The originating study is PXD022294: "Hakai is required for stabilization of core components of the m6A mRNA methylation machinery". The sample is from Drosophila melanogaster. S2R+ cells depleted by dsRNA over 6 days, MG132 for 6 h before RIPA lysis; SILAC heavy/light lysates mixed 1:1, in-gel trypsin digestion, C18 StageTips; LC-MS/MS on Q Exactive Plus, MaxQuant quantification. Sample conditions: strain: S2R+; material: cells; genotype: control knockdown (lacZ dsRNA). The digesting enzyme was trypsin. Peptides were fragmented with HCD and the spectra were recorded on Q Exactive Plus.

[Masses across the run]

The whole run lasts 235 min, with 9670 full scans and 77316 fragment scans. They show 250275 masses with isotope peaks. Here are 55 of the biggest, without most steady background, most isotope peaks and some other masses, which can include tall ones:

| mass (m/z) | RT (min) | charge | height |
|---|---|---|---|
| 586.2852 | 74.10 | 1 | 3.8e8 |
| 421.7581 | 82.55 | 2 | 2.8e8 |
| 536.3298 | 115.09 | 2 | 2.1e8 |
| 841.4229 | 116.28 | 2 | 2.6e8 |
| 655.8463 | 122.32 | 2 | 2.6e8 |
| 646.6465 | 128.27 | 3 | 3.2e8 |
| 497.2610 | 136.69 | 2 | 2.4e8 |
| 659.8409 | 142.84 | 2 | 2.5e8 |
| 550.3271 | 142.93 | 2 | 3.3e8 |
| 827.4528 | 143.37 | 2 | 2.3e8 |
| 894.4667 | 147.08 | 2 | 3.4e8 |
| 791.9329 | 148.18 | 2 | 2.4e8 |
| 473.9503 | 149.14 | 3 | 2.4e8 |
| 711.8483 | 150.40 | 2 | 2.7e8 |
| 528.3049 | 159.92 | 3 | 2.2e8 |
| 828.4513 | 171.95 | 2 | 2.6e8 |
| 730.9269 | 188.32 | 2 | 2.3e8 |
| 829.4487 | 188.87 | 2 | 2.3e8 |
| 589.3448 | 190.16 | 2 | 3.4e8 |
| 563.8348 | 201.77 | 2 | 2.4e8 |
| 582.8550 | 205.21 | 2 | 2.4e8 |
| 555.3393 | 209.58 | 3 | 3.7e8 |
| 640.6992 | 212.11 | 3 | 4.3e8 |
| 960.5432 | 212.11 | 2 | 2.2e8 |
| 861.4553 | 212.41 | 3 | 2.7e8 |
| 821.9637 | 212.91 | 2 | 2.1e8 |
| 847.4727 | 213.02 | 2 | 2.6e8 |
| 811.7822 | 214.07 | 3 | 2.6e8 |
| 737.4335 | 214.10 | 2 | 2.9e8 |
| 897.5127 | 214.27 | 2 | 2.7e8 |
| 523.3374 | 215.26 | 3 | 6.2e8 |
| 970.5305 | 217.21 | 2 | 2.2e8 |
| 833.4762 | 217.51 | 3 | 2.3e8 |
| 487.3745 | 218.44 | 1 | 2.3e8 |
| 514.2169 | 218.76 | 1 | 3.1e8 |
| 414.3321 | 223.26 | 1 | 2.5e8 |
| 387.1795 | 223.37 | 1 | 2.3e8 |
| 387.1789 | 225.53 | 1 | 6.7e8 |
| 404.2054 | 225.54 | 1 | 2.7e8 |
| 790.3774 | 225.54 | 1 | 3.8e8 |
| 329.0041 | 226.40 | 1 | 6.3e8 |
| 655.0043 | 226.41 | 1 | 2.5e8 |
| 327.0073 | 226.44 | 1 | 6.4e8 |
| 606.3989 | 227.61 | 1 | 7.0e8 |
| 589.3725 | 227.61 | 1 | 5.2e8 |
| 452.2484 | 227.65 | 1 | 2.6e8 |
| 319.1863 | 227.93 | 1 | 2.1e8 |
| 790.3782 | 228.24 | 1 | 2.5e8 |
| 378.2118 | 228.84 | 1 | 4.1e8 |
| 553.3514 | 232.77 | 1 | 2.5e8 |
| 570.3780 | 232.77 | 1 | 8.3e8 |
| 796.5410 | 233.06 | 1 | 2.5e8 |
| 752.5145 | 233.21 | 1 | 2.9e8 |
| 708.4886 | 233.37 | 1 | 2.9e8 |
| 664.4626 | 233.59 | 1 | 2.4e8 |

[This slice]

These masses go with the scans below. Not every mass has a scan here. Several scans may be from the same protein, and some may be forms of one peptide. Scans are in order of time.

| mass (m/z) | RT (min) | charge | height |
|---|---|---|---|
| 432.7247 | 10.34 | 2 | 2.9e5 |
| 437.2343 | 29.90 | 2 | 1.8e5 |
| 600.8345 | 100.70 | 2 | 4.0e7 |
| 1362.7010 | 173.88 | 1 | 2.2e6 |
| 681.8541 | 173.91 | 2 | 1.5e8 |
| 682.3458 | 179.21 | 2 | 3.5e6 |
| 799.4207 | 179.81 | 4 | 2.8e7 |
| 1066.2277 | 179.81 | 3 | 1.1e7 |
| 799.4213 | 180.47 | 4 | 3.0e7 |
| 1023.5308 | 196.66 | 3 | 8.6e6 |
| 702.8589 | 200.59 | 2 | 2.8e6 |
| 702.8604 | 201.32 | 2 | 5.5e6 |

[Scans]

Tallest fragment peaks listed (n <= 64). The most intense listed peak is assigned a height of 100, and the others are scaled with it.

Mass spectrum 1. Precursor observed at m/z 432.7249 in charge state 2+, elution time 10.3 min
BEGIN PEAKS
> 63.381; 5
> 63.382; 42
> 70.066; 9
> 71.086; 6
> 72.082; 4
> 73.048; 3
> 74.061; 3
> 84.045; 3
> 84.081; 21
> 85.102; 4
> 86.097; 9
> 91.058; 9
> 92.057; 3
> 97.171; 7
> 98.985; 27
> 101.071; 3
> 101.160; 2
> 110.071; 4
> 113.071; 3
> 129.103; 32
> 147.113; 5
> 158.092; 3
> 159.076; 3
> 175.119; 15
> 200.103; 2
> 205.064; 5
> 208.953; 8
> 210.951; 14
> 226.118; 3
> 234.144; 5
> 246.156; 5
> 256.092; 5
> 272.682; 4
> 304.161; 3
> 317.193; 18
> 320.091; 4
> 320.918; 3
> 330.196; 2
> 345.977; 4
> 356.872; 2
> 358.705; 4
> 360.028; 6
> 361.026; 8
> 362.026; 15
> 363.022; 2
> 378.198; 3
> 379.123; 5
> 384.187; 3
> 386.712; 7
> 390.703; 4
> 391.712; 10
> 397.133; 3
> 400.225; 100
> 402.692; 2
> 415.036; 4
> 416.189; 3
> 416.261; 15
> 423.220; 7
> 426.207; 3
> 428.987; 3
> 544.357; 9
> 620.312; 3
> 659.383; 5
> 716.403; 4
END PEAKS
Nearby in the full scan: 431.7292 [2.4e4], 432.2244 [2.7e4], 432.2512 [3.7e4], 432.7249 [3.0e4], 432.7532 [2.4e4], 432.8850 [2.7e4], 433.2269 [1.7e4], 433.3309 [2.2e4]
Best hit: M(+15.99)GDKVAAR with an M+1 precursor
Confidence: very strong, 99%
Labelled peaks: 72.082 (V immonium) | 84.081 (K-NH3 immonium) | 158.092 (y1-NH3) | 175.119 (y1) | 205.064 (b2) | 246.156 (y2) | 256.092 (b3-CH4SO) | 272.682 (y5++) | 317.193 (y3) | 320.091 (b3) | 330.196 (y6++) | 358.705 (y7++) | 384.187 (b4-CH4SO) | 400.225 (precursor-CH4SO++) | 416.261 (y4) | 423.220 (precursor-H2O++) | 544.357 (y5) | 659.383 (y6) | 716.403 (y7)

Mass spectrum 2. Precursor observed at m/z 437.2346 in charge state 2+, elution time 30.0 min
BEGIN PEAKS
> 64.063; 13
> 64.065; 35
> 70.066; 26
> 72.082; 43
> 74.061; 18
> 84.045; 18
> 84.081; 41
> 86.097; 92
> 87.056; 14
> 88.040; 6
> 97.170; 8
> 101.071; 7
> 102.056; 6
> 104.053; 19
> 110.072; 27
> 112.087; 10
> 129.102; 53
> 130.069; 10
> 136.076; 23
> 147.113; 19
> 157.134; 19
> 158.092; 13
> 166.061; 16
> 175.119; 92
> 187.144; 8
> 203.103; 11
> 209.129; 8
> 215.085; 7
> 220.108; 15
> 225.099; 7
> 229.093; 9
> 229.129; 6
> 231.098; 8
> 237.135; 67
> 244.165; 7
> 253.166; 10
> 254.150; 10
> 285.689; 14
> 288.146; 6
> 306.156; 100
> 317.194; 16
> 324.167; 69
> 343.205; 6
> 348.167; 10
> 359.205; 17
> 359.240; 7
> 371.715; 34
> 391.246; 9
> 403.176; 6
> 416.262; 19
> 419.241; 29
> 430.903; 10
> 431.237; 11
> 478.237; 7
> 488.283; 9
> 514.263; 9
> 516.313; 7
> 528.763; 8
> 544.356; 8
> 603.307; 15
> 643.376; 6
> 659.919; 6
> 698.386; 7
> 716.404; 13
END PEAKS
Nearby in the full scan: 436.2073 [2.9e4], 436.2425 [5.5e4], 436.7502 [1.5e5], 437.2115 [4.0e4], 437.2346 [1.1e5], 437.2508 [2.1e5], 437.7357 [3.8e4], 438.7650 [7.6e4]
Best hit: (+26.02)-MGDKVAAR
Confidence: strong, 85%
Lower-ranked matches: something unlisted (very weak, 15%)
Labelled peaks: 72.082 (V immonium) | 84.081 (K-NH3 immonium) | 88.040 (D immonium) | 104.053 (M immonium) | 112.087 (R-NH3 immonium) | 130.069 (a1) | 158.092 (y1-NH3) | 175.119 (y1) | 215.085 (b2) | 229.129 (y2-NH3) | 317.194 (y3) | 416.262 (y4) | 544.356 (y5) | 716.404 (y7)

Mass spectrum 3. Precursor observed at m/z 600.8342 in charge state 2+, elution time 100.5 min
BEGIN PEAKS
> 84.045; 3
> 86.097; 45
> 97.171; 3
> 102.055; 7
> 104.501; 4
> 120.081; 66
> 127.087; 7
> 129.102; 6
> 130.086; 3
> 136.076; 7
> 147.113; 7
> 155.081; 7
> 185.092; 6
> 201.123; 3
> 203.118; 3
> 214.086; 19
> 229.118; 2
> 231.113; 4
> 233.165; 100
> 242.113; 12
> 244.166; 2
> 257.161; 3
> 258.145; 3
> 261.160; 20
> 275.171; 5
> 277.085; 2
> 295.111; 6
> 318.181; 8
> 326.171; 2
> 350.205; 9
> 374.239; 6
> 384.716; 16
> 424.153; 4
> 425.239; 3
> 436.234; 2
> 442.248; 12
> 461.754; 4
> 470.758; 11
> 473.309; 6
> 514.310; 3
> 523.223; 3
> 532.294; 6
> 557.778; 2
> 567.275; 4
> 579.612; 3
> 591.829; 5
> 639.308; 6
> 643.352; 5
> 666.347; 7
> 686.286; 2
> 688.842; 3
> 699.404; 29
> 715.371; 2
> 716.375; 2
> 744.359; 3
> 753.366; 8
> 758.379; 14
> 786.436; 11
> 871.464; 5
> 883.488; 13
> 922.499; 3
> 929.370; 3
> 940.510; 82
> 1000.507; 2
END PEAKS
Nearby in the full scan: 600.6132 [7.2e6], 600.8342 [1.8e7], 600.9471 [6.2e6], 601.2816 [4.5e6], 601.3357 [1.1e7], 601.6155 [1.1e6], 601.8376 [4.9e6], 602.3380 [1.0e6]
Best hit: FIGPSPEVVQK
Confidence: very strong, 99%
Labelled peaks: 84.045 (E-H2O immonium) | 86.097 (L/I immonium) | 102.055 (E immonium) | 120.081 (F immonium) | 127.087 (internal GP-CO) | 129.102 (y1-H2O) | 130.086 (y1-NH3) | 147.113 (y1) | 155.081 (internal GP) | 185.092 (internal PS) | 201.123 (internal EV-CO) | 229.118 (internal EV) | 233.165 (a2) | 242.113 (internal GPS) | 257.161 (y2-H2O) | 258.145 (y2-NH3) | 261.160 (b2) | 275.171 (y2) | 318.181 (b3) | 326.171 (internal PEV) | 350.205 (y6++) | 374.239 (y3) | 384.716 (y7-H2O++) | 425.239 (internal PEVV) | 442.248 (y8++) | 461.754 (y9-H2O++) | 470.758 (y9++) | 473.309 (y4) | 591.829 (precursor-H2O++) | 699.404 (y6) | 786.436 (y7) | 883.488 (y8) | 922.499 (y9-H2O) | 940.510 (y9)
Probably mixed in: FM(+15.99)EVYNELDENRPK (3+, m/z 600.61): 244.166 (y2) | 295.111 (b2) | 424.153 (b3) | 514.310 (y4) | 523.223 (b4) | 643.352 (y5) | 686.286 (b5) | 758.379 (y6) | 871.464 (y7) | 929.370 (b7) | 1000.507 (y8)

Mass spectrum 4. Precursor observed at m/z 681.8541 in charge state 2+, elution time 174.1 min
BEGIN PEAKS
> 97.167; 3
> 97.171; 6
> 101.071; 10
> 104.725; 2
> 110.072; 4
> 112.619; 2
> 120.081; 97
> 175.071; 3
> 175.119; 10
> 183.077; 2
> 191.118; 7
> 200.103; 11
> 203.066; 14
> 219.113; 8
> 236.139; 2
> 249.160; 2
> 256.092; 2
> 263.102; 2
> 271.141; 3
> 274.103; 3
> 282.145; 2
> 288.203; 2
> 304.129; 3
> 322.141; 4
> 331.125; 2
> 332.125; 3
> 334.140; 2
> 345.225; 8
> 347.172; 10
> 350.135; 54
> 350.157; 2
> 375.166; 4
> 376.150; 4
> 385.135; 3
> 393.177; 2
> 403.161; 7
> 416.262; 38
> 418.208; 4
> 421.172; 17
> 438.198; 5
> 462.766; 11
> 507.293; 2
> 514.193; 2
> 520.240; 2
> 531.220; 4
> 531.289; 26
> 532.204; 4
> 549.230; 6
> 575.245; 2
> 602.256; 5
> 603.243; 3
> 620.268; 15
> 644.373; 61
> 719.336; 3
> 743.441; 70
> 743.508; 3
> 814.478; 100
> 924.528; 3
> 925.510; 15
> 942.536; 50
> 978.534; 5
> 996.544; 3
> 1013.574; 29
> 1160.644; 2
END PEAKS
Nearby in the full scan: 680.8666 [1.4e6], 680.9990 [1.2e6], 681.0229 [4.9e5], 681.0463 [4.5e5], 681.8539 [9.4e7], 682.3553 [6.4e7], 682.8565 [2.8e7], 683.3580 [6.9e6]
Best hit: SDFAQAVIDAGLR
Confidence: very strong, 99%
Labelled peaks: 101.071 (Q immonium) | 120.081 (F immonium) | 175.071 (a2) | 175.119 (y1) | 191.118 (internal FA-CO) | 200.103 (internal AQ) | 203.066 (b2) | 219.113 (internal FA) | 263.102 (internal DF) | 271.141 (internal AQA) | 288.203 (y2) | 322.141 (a3) | 332.125 (b3-H2O) | 334.140 (internal DFA) | 345.225 (y3) | 347.172 (internal FAQ) | 350.135 (b3) | 393.177 (a4) | 403.161 (b4-H2O) | 416.262 (y4) | 418.208 (internal FAQA) | 421.172 (b4) | 462.766 (y9-H2O++) | 507.293 (y10++) | 531.220 (b5-H2O) | 531.289 (y5) | 532.204 (b5-NH3) | 549.230 (b5) | 602.256 (b6-H2O) | 603.243 (b6-NH3) | 620.268 (b6) | 644.373 (y6) | 719.336 (b7) | 743.441 (y7) | 814.478 (y8) | 924.528 (y9-H2O) | 925.510 (y9-NH3) | 942.536 (y9) | 996.544 (y10-NH3) | 1013.574 (y10) | 1160.644 (y11)

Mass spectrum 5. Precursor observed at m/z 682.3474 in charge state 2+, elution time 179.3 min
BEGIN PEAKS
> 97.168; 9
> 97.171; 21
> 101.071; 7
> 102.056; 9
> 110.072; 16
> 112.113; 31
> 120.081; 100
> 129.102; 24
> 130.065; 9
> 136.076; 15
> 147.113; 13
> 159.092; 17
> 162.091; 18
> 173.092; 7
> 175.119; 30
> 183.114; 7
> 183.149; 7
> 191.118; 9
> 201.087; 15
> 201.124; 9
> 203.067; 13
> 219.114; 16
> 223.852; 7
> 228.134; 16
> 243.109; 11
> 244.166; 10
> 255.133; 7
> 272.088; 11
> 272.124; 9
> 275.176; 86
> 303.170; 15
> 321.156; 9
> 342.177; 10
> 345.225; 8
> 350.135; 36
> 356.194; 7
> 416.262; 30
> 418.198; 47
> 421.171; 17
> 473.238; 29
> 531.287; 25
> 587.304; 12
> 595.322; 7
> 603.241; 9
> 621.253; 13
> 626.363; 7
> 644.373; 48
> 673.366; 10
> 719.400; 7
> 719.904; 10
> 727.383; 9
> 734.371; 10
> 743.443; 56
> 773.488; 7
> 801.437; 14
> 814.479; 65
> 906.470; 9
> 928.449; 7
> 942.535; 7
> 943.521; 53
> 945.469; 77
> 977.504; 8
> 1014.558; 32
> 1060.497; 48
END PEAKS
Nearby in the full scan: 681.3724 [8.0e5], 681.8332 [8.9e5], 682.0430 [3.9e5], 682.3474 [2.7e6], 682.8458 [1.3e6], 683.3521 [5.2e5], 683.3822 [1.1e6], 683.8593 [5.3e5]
Compared with scan 4, the neutral mass is about 0.99 Da heavier. The peaks in common include that scan's b4, y1, y3, y4, y5, y6, y7 and y8. Shifted by that mass: that scan's b6 to 621.253, y9 to 943.521, y10 to 1014.558.
Best hit: SDFAQ(+0.98)AVIDAGLR
Confidence: very strong, 99%
Labelled peaks: 120.081 (F immonium) | 173.092 (internal AQ(+0.98)-CO) | 175.119 (y1) | 191.118 (internal FA-CO) | 201.087 (internal AQ(+0.98)) | 203.067 (b2) | 219.114 (internal FA) | 272.124 (internal AQ(+0.98)A) | 345.225 (y3) | 350.135 (b3) | 416.262 (y4) | 421.171 (b4) | 531.287 (y5) | 603.241 (b6-H2O) | 621.253 (b6) | 626.363 (y6-H2O) | 644.373 (y6) | 743.443 (y7) | 814.479 (y8) | 943.521 (y9) | 1014.558 (y10)

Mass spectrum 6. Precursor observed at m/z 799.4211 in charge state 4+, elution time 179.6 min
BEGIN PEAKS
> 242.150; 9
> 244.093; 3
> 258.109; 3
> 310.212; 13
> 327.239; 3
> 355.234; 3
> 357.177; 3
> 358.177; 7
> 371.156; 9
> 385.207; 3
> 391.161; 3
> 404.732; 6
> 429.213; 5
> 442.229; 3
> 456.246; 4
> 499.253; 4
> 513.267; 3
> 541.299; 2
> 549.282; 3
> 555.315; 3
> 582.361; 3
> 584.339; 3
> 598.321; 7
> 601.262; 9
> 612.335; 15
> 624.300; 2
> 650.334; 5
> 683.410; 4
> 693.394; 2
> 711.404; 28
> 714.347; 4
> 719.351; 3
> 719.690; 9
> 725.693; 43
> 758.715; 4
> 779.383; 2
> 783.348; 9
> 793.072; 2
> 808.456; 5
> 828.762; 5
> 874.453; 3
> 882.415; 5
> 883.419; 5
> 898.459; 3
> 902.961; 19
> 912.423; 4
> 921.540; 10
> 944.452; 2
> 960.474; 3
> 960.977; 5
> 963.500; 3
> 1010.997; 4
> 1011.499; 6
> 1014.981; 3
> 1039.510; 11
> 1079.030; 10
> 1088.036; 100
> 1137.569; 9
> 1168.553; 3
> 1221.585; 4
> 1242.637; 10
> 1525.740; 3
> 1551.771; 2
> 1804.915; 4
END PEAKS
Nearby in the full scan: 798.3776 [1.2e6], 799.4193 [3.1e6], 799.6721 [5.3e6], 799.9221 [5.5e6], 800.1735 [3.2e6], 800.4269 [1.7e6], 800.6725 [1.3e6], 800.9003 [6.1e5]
Best hit: VAAIEAGVPIVPGTDGPVTTKEEALEFC(+125.05)KK
Confidence: very strong, 99%
Labelled peaks: 242.150 (b3) | 258.109 (internal EAG) | 310.212 (internal VPI) | 327.239 (a4) | 355.234 (b4) | 357.177 (internal EAGV) | 371.156 (internal PGTD) | 385.207 (internal AAIE) | 555.315 (b6) | 584.339 (a7) | 612.335 (b7) | 650.334 (y4) | 683.410 (a8) | 693.394 (b8-H2O) | 711.404 (b8) | 725.693 (y19+++) | 758.715 (y20+++) | 779.383 (y5) | 808.456 (b9) | 828.762 (y22+++) | 874.453 (y14++) | 902.961 (y15++) | 921.540 (b10) | 960.474 (y16++) | 960.977 (y16++ isotope) | 963.500 (y7) | 1010.997 (y17++) | 1011.499 (y17++ isotope) | 1039.510 (y18++) | 1079.030 (y19-H2O++) | 1088.036 (y19++) | 1137.569 (y20++) | 1221.585 (y9) | 1242.637 (y22++) | 1551.771 (y12) | 1804.915 (y15)

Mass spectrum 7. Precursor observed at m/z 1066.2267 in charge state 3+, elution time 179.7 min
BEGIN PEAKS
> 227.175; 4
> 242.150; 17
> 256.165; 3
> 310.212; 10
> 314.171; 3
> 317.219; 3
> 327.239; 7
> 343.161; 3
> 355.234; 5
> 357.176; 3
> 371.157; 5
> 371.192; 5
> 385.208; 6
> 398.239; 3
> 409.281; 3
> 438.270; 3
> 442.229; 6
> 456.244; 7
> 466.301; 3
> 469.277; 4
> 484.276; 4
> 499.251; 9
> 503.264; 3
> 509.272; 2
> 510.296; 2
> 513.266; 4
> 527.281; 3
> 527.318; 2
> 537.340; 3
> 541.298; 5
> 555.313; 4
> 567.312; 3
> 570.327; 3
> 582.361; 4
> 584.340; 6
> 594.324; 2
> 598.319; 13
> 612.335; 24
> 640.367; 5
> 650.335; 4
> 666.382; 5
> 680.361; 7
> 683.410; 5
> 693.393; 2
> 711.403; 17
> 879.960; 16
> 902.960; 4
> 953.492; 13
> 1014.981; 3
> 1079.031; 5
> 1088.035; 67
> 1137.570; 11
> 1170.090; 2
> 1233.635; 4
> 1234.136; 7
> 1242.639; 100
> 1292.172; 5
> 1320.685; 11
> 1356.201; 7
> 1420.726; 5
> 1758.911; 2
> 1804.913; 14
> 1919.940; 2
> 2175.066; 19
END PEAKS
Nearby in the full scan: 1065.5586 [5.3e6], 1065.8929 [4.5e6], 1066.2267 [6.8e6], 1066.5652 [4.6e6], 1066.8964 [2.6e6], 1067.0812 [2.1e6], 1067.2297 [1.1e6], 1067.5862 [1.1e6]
Best hit: VAAIEAGVPIVPGTDGPVTTKEEALEFC(+125.05)KK with an M+2 precursor
Confidence: strong, 90%
Labelled peaks: 242.150 (b3) | 256.165 (internal AAI) | 310.212 (internal VPI) | 314.171 (internal AIE) | 327.239 (a4) | 355.234 (b4) | 357.176 (internal EAGV) | 371.157 (internal PGTD) | 371.192 (internal IEAG) | 385.208 (internal AAIE) | 409.281 (internal VPIV) | 484.276 (b5) | 503.264 (y3) | 527.318 (a6) | 555.313 (b6) | 584.340 (a7) | 594.324 (b7-H2O) | 612.335 (b7) | 650.335 (y4) | 683.410 (a8) | 693.393 (b8-H2O) | 711.403 (b8) | 902.960 (y15++) | 1079.031 (y19-H2O++) | 1088.035 (y19++) | 1137.570 (y20++) | 1233.635 (y22-H2O++) | 1234.136 (y22-NH3++) | 1242.639 (y22++) | 1292.172 (y23++) | 1320.685 (y24++) | 1356.201 (y25++) | 1420.726 (y26++) | 1804.913 (y15) | 1919.940 (y16) | 2175.066 (y19)

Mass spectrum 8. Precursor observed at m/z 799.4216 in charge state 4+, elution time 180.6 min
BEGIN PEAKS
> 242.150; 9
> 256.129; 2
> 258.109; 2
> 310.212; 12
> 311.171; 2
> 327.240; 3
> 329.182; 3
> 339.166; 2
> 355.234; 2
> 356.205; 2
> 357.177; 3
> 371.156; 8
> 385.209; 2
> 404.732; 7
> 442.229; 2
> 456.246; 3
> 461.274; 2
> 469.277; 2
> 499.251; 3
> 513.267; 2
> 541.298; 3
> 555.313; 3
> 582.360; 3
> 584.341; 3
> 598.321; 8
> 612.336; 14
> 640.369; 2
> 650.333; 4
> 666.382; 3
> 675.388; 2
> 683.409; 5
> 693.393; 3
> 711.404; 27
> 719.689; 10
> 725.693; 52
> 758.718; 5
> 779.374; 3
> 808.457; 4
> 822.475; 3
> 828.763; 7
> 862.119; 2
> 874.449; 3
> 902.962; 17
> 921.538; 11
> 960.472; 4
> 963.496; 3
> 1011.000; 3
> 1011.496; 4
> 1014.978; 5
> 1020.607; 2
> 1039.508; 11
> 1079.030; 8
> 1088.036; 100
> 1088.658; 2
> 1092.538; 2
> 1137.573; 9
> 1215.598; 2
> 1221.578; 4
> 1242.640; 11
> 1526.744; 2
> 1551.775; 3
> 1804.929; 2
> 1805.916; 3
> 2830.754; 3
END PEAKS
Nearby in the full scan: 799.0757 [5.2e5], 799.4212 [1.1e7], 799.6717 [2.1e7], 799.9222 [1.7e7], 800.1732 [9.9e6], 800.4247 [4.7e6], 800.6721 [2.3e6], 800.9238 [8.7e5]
The same precursor as scan 6. The peaks in common include that scan's y17++, y18++, y19++, y19+++, y20++, y20+++, y22++ and y22+++.
Best hit: VAAIEAGVPIVPGTDGPVTTKEEALEFC(+125.05)KK
Confidence: very strong, 99%
Labelled peaks: 242.150 (b3) | 256.129 (internal PGT) | 258.109 (internal EAG) | 310.212 (internal VPI) | 327.240 (a4) | 355.234 (b4) | 357.177 (internal EAGV) | 371.156 (internal PGTD) | 385.209 (internal AAIE) | 555.313 (b6) | 584.341 (a7) | 612.336 (b7) | 650.333 (y4) | 683.409 (a8) | 693.393 (b8-H2O) | 711.404 (b8) | 725.693 (y19+++) | 758.718 (y20+++) | 779.374 (y5) | 808.457 (b9) | 828.763 (y22+++) | 874.449 (y14++) | 902.962 (y15++) | 921.538 (b10) | 960.472 (y16++) | 963.496 (y7) | 1011.000 (y17++) | 1011.496 (y17++ isotope) | 1020.607 (b11) | 1039.508 (y18++) | 1079.030 (y19-H2O++) | 1088.036 (y19++) | 1092.538 (y8) | 1137.573 (y20++) | 1221.578 (y9) | 1242.640 (y22++) | 1551.775 (y12) | 1804.929 (y15)

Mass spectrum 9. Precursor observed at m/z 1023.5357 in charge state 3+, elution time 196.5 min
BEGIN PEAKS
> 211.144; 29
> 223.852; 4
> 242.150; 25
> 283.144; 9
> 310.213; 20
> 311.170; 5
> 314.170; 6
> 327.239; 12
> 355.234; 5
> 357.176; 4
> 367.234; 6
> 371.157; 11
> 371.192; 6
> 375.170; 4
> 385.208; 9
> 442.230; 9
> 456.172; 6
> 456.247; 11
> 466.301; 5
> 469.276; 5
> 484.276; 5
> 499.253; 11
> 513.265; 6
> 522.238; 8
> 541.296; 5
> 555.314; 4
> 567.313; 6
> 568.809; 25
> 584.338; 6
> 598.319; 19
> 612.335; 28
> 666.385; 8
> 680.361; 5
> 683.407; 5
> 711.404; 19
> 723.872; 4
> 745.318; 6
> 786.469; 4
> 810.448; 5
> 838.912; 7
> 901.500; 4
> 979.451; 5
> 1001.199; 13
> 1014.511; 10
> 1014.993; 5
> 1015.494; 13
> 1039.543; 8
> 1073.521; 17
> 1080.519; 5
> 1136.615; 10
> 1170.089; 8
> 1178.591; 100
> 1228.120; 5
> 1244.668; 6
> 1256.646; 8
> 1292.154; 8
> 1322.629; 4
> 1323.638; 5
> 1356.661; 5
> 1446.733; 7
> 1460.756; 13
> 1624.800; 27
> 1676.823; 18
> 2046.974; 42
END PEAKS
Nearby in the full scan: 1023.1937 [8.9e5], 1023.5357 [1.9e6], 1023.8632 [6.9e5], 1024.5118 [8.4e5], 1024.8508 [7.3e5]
Best hit: VAAIEAGVPIVPGTDGPVTTKEEALEFC(+125.05)K with an M+2 precursor
Confidence: strong, 90%
Labelled peaks: 211.144 (internal PI) | 242.150 (b3) | 310.213 (internal VPI) | 314.170 (internal AIE) | 327.239 (a4) | 355.234 (b4) | 357.176 (internal EAGV) | 367.234 (internal GVPI) | 371.157 (internal PGTD) | 371.192 (internal IEAG) | 375.170 (y2) | 385.208 (internal AAIE) | 484.276 (b5) | 522.238 (y3) | 555.314 (b6) | 584.338 (a7) | 612.335 (b7) | 683.407 (a8) | 711.404 (b8) | 838.912 (y14++) | 1073.521 (y19++) | 1178.591 (y21++) | 1228.120 (y22++) | 1256.646 (y23++) | 1292.154 (y24++) | 1322.629 (y10) | 1323.638 (y10 isotope) | 1676.823 (y14) | 2046.974 (y18)

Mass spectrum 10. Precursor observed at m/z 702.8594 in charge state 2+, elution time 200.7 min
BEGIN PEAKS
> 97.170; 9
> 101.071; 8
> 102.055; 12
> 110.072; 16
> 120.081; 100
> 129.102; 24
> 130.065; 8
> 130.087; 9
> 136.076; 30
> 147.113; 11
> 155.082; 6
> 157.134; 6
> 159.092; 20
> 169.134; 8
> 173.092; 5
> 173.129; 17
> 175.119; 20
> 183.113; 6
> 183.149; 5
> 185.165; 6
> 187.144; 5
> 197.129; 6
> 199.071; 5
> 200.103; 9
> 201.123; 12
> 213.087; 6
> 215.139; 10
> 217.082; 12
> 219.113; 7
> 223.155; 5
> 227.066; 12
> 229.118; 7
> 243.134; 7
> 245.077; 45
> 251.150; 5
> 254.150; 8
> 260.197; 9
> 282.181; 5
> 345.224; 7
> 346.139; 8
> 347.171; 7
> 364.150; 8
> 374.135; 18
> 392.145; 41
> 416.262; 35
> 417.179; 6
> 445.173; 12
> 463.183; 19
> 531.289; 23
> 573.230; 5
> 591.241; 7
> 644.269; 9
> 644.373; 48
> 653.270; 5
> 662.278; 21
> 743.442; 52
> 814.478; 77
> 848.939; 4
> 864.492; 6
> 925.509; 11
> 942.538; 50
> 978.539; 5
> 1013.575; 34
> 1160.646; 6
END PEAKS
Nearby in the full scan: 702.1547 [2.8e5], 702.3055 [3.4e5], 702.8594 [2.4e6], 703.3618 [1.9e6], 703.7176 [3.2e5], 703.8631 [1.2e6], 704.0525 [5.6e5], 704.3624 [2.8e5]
Compared with scan 4, this peptide measures about 42.01 Da heavier. The peaks in common include scan 4's y4, y5, y6, y7, y8, y9, y10 and y11. Shifted by that mass: that scan's b2 to 245.077, b3 to 392.145, b4 to 463.183, b5 to 591.241, b6 to 662.278.
Best hit: (+42.01)-SDFAQAVIDAGLR
Confidence: moderate, 75%
Lower-ranked matches: something unlisted (very weak, 25%)
Labelled peaks: 101.071 (Q immonium) | 102.055 (a1) | 120.081 (F immonium) | 175.119 (y1) | 200.103 (internal AQ) | 201.123 (internal ID-CO) | 217.082 (a2) | 219.113 (internal FA) | 227.066 (b2-H2O) | 229.118 (internal ID) | 245.077 (b2) | 345.224 (y3) | 347.171 (internal FAQ) | 364.150 (a3) | 374.135 (b3-H2O) | 392.145 (b3) | 416.262 (y4) | 445.173 (b4-H2O) | 463.183 (b4) | 531.289 (y5) | 573.230 (b5-H2O) | 591.241 (b5) | 644.269 (b6-H2O) | 644.373 (y6) | 662.278 (b6) | 743.442 (y7) | 814.478 (y8) | 925.509 (y9-NH3) | 942.538 (y9) | 1013.575 (y10) | 1160.646 (y11)

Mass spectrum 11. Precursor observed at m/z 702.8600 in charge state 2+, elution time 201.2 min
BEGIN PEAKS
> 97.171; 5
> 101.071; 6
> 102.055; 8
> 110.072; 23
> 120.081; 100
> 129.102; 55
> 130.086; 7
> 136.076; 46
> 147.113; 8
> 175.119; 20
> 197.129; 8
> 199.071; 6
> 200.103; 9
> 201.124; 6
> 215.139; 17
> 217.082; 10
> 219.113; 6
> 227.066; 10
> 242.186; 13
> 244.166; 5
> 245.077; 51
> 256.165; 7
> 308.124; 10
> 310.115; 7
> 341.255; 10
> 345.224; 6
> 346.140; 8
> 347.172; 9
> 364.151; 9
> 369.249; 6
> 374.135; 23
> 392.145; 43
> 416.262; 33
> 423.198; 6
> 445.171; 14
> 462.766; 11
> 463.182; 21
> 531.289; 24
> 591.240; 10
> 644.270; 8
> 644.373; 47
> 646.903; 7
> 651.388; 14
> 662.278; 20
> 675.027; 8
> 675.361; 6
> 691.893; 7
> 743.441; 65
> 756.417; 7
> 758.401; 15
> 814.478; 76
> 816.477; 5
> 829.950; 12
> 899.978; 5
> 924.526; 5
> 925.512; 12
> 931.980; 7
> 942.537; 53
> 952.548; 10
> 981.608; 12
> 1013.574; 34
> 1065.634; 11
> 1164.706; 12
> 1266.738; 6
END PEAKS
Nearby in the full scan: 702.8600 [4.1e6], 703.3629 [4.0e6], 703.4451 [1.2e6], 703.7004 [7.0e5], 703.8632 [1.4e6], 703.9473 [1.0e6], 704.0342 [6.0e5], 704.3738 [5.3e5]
Against scan 4, the neutral mass is about 42.01 Da heavier. The peaks in common include that scan's y3, y4, y5, y6, y7, y8, y9 and y10. Shifted by that mass: that scan's b2 to 245.077, b3 to 392.145, b4 to 463.182, b5 to 591.240, b6 to 662.278.
Best hit: (+42.01)-SDFAQAVIDAGLR
Confidence: moderate, 80%
Lower-ranked matches: something unlisted (very weak, 20%)
Labelled peaks: 101.071 (Q immonium) | 102.055 (a1) | 120.081 (F immonium) | 175.119 (y1) | 200.103 (internal AQ) | 217.082 (a2) | 219.113 (internal FA) | 227.066 (b2-H2O) | 245.077 (b2) | 345.224 (y3) | 347.172 (internal FAQ) | 364.151 (a3) | 374.135 (b3-H2O) | 392.145 (b3) | 416.262 (y4) | 445.171 (b4-H2O) | 462.766 (y9-H2O++) | 463.182 (b4) | 531.289 (y5) | 591.240 (b5) | 644.270 (b6-H2O) | 644.373 (y6) | 662.278 (b6) | 743.441 (y7) | 814.478 (y8) | 924.526 (y9-H2O) | 925.512 (y9-NH3) | 942.537 (y9) | 1013.574 (y10)

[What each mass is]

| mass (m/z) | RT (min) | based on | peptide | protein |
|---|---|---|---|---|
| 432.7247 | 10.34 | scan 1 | M(+15.99)GDKVAAR with an M+1 precursor | Pcb |
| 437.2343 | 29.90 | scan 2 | (+26.02)-MGDKVAAR | Pcb |
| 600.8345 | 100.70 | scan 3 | FIGPSPEVVQK | Pcb |
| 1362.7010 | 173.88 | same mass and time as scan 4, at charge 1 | SDFAQAVIDAGLR | Pcb |
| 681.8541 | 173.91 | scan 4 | SDFAQAVIDAGLR | Pcb |
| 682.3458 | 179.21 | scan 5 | SDFAQ(+0.98)AVIDAGLR | Pcb |
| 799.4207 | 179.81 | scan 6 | VAAIEAGVPIVPGTDGPVTTKEEALEFC(+125.05)KK | Pcb |
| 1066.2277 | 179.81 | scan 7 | VAAIEAGVPIVPGTDGPVTTKEEALEFC(+125.05)KK with an M+2 precursor | Pcb |
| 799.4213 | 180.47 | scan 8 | VAAIEAGVPIVPGTDGPVTTKEEALEFC(+125.05)KK | Pcb |
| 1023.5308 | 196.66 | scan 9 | VAAIEAGVPIVPGTDGPVTTKEEALEFC(+125.05)K with an M+2 precursor | Pcb |
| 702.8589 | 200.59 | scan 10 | (+42.01)-SDFAQAVIDAGLR (uncertain) | Pcb, if the peptide is right |
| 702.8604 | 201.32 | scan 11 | (+42.01)-SDFAQAVIDAGLR (uncertain) | Pcb, if the peptide is right |

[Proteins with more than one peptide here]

- Scans 1, 2, 3, 4, 5, 6, 7, 8 and 9: 5 peptides of Pyruvate carboxylase (Pcb, Q0E9E2). These scans cover residues 127-188 of its 1197 residues. Scans 10 and 11 may belong here too.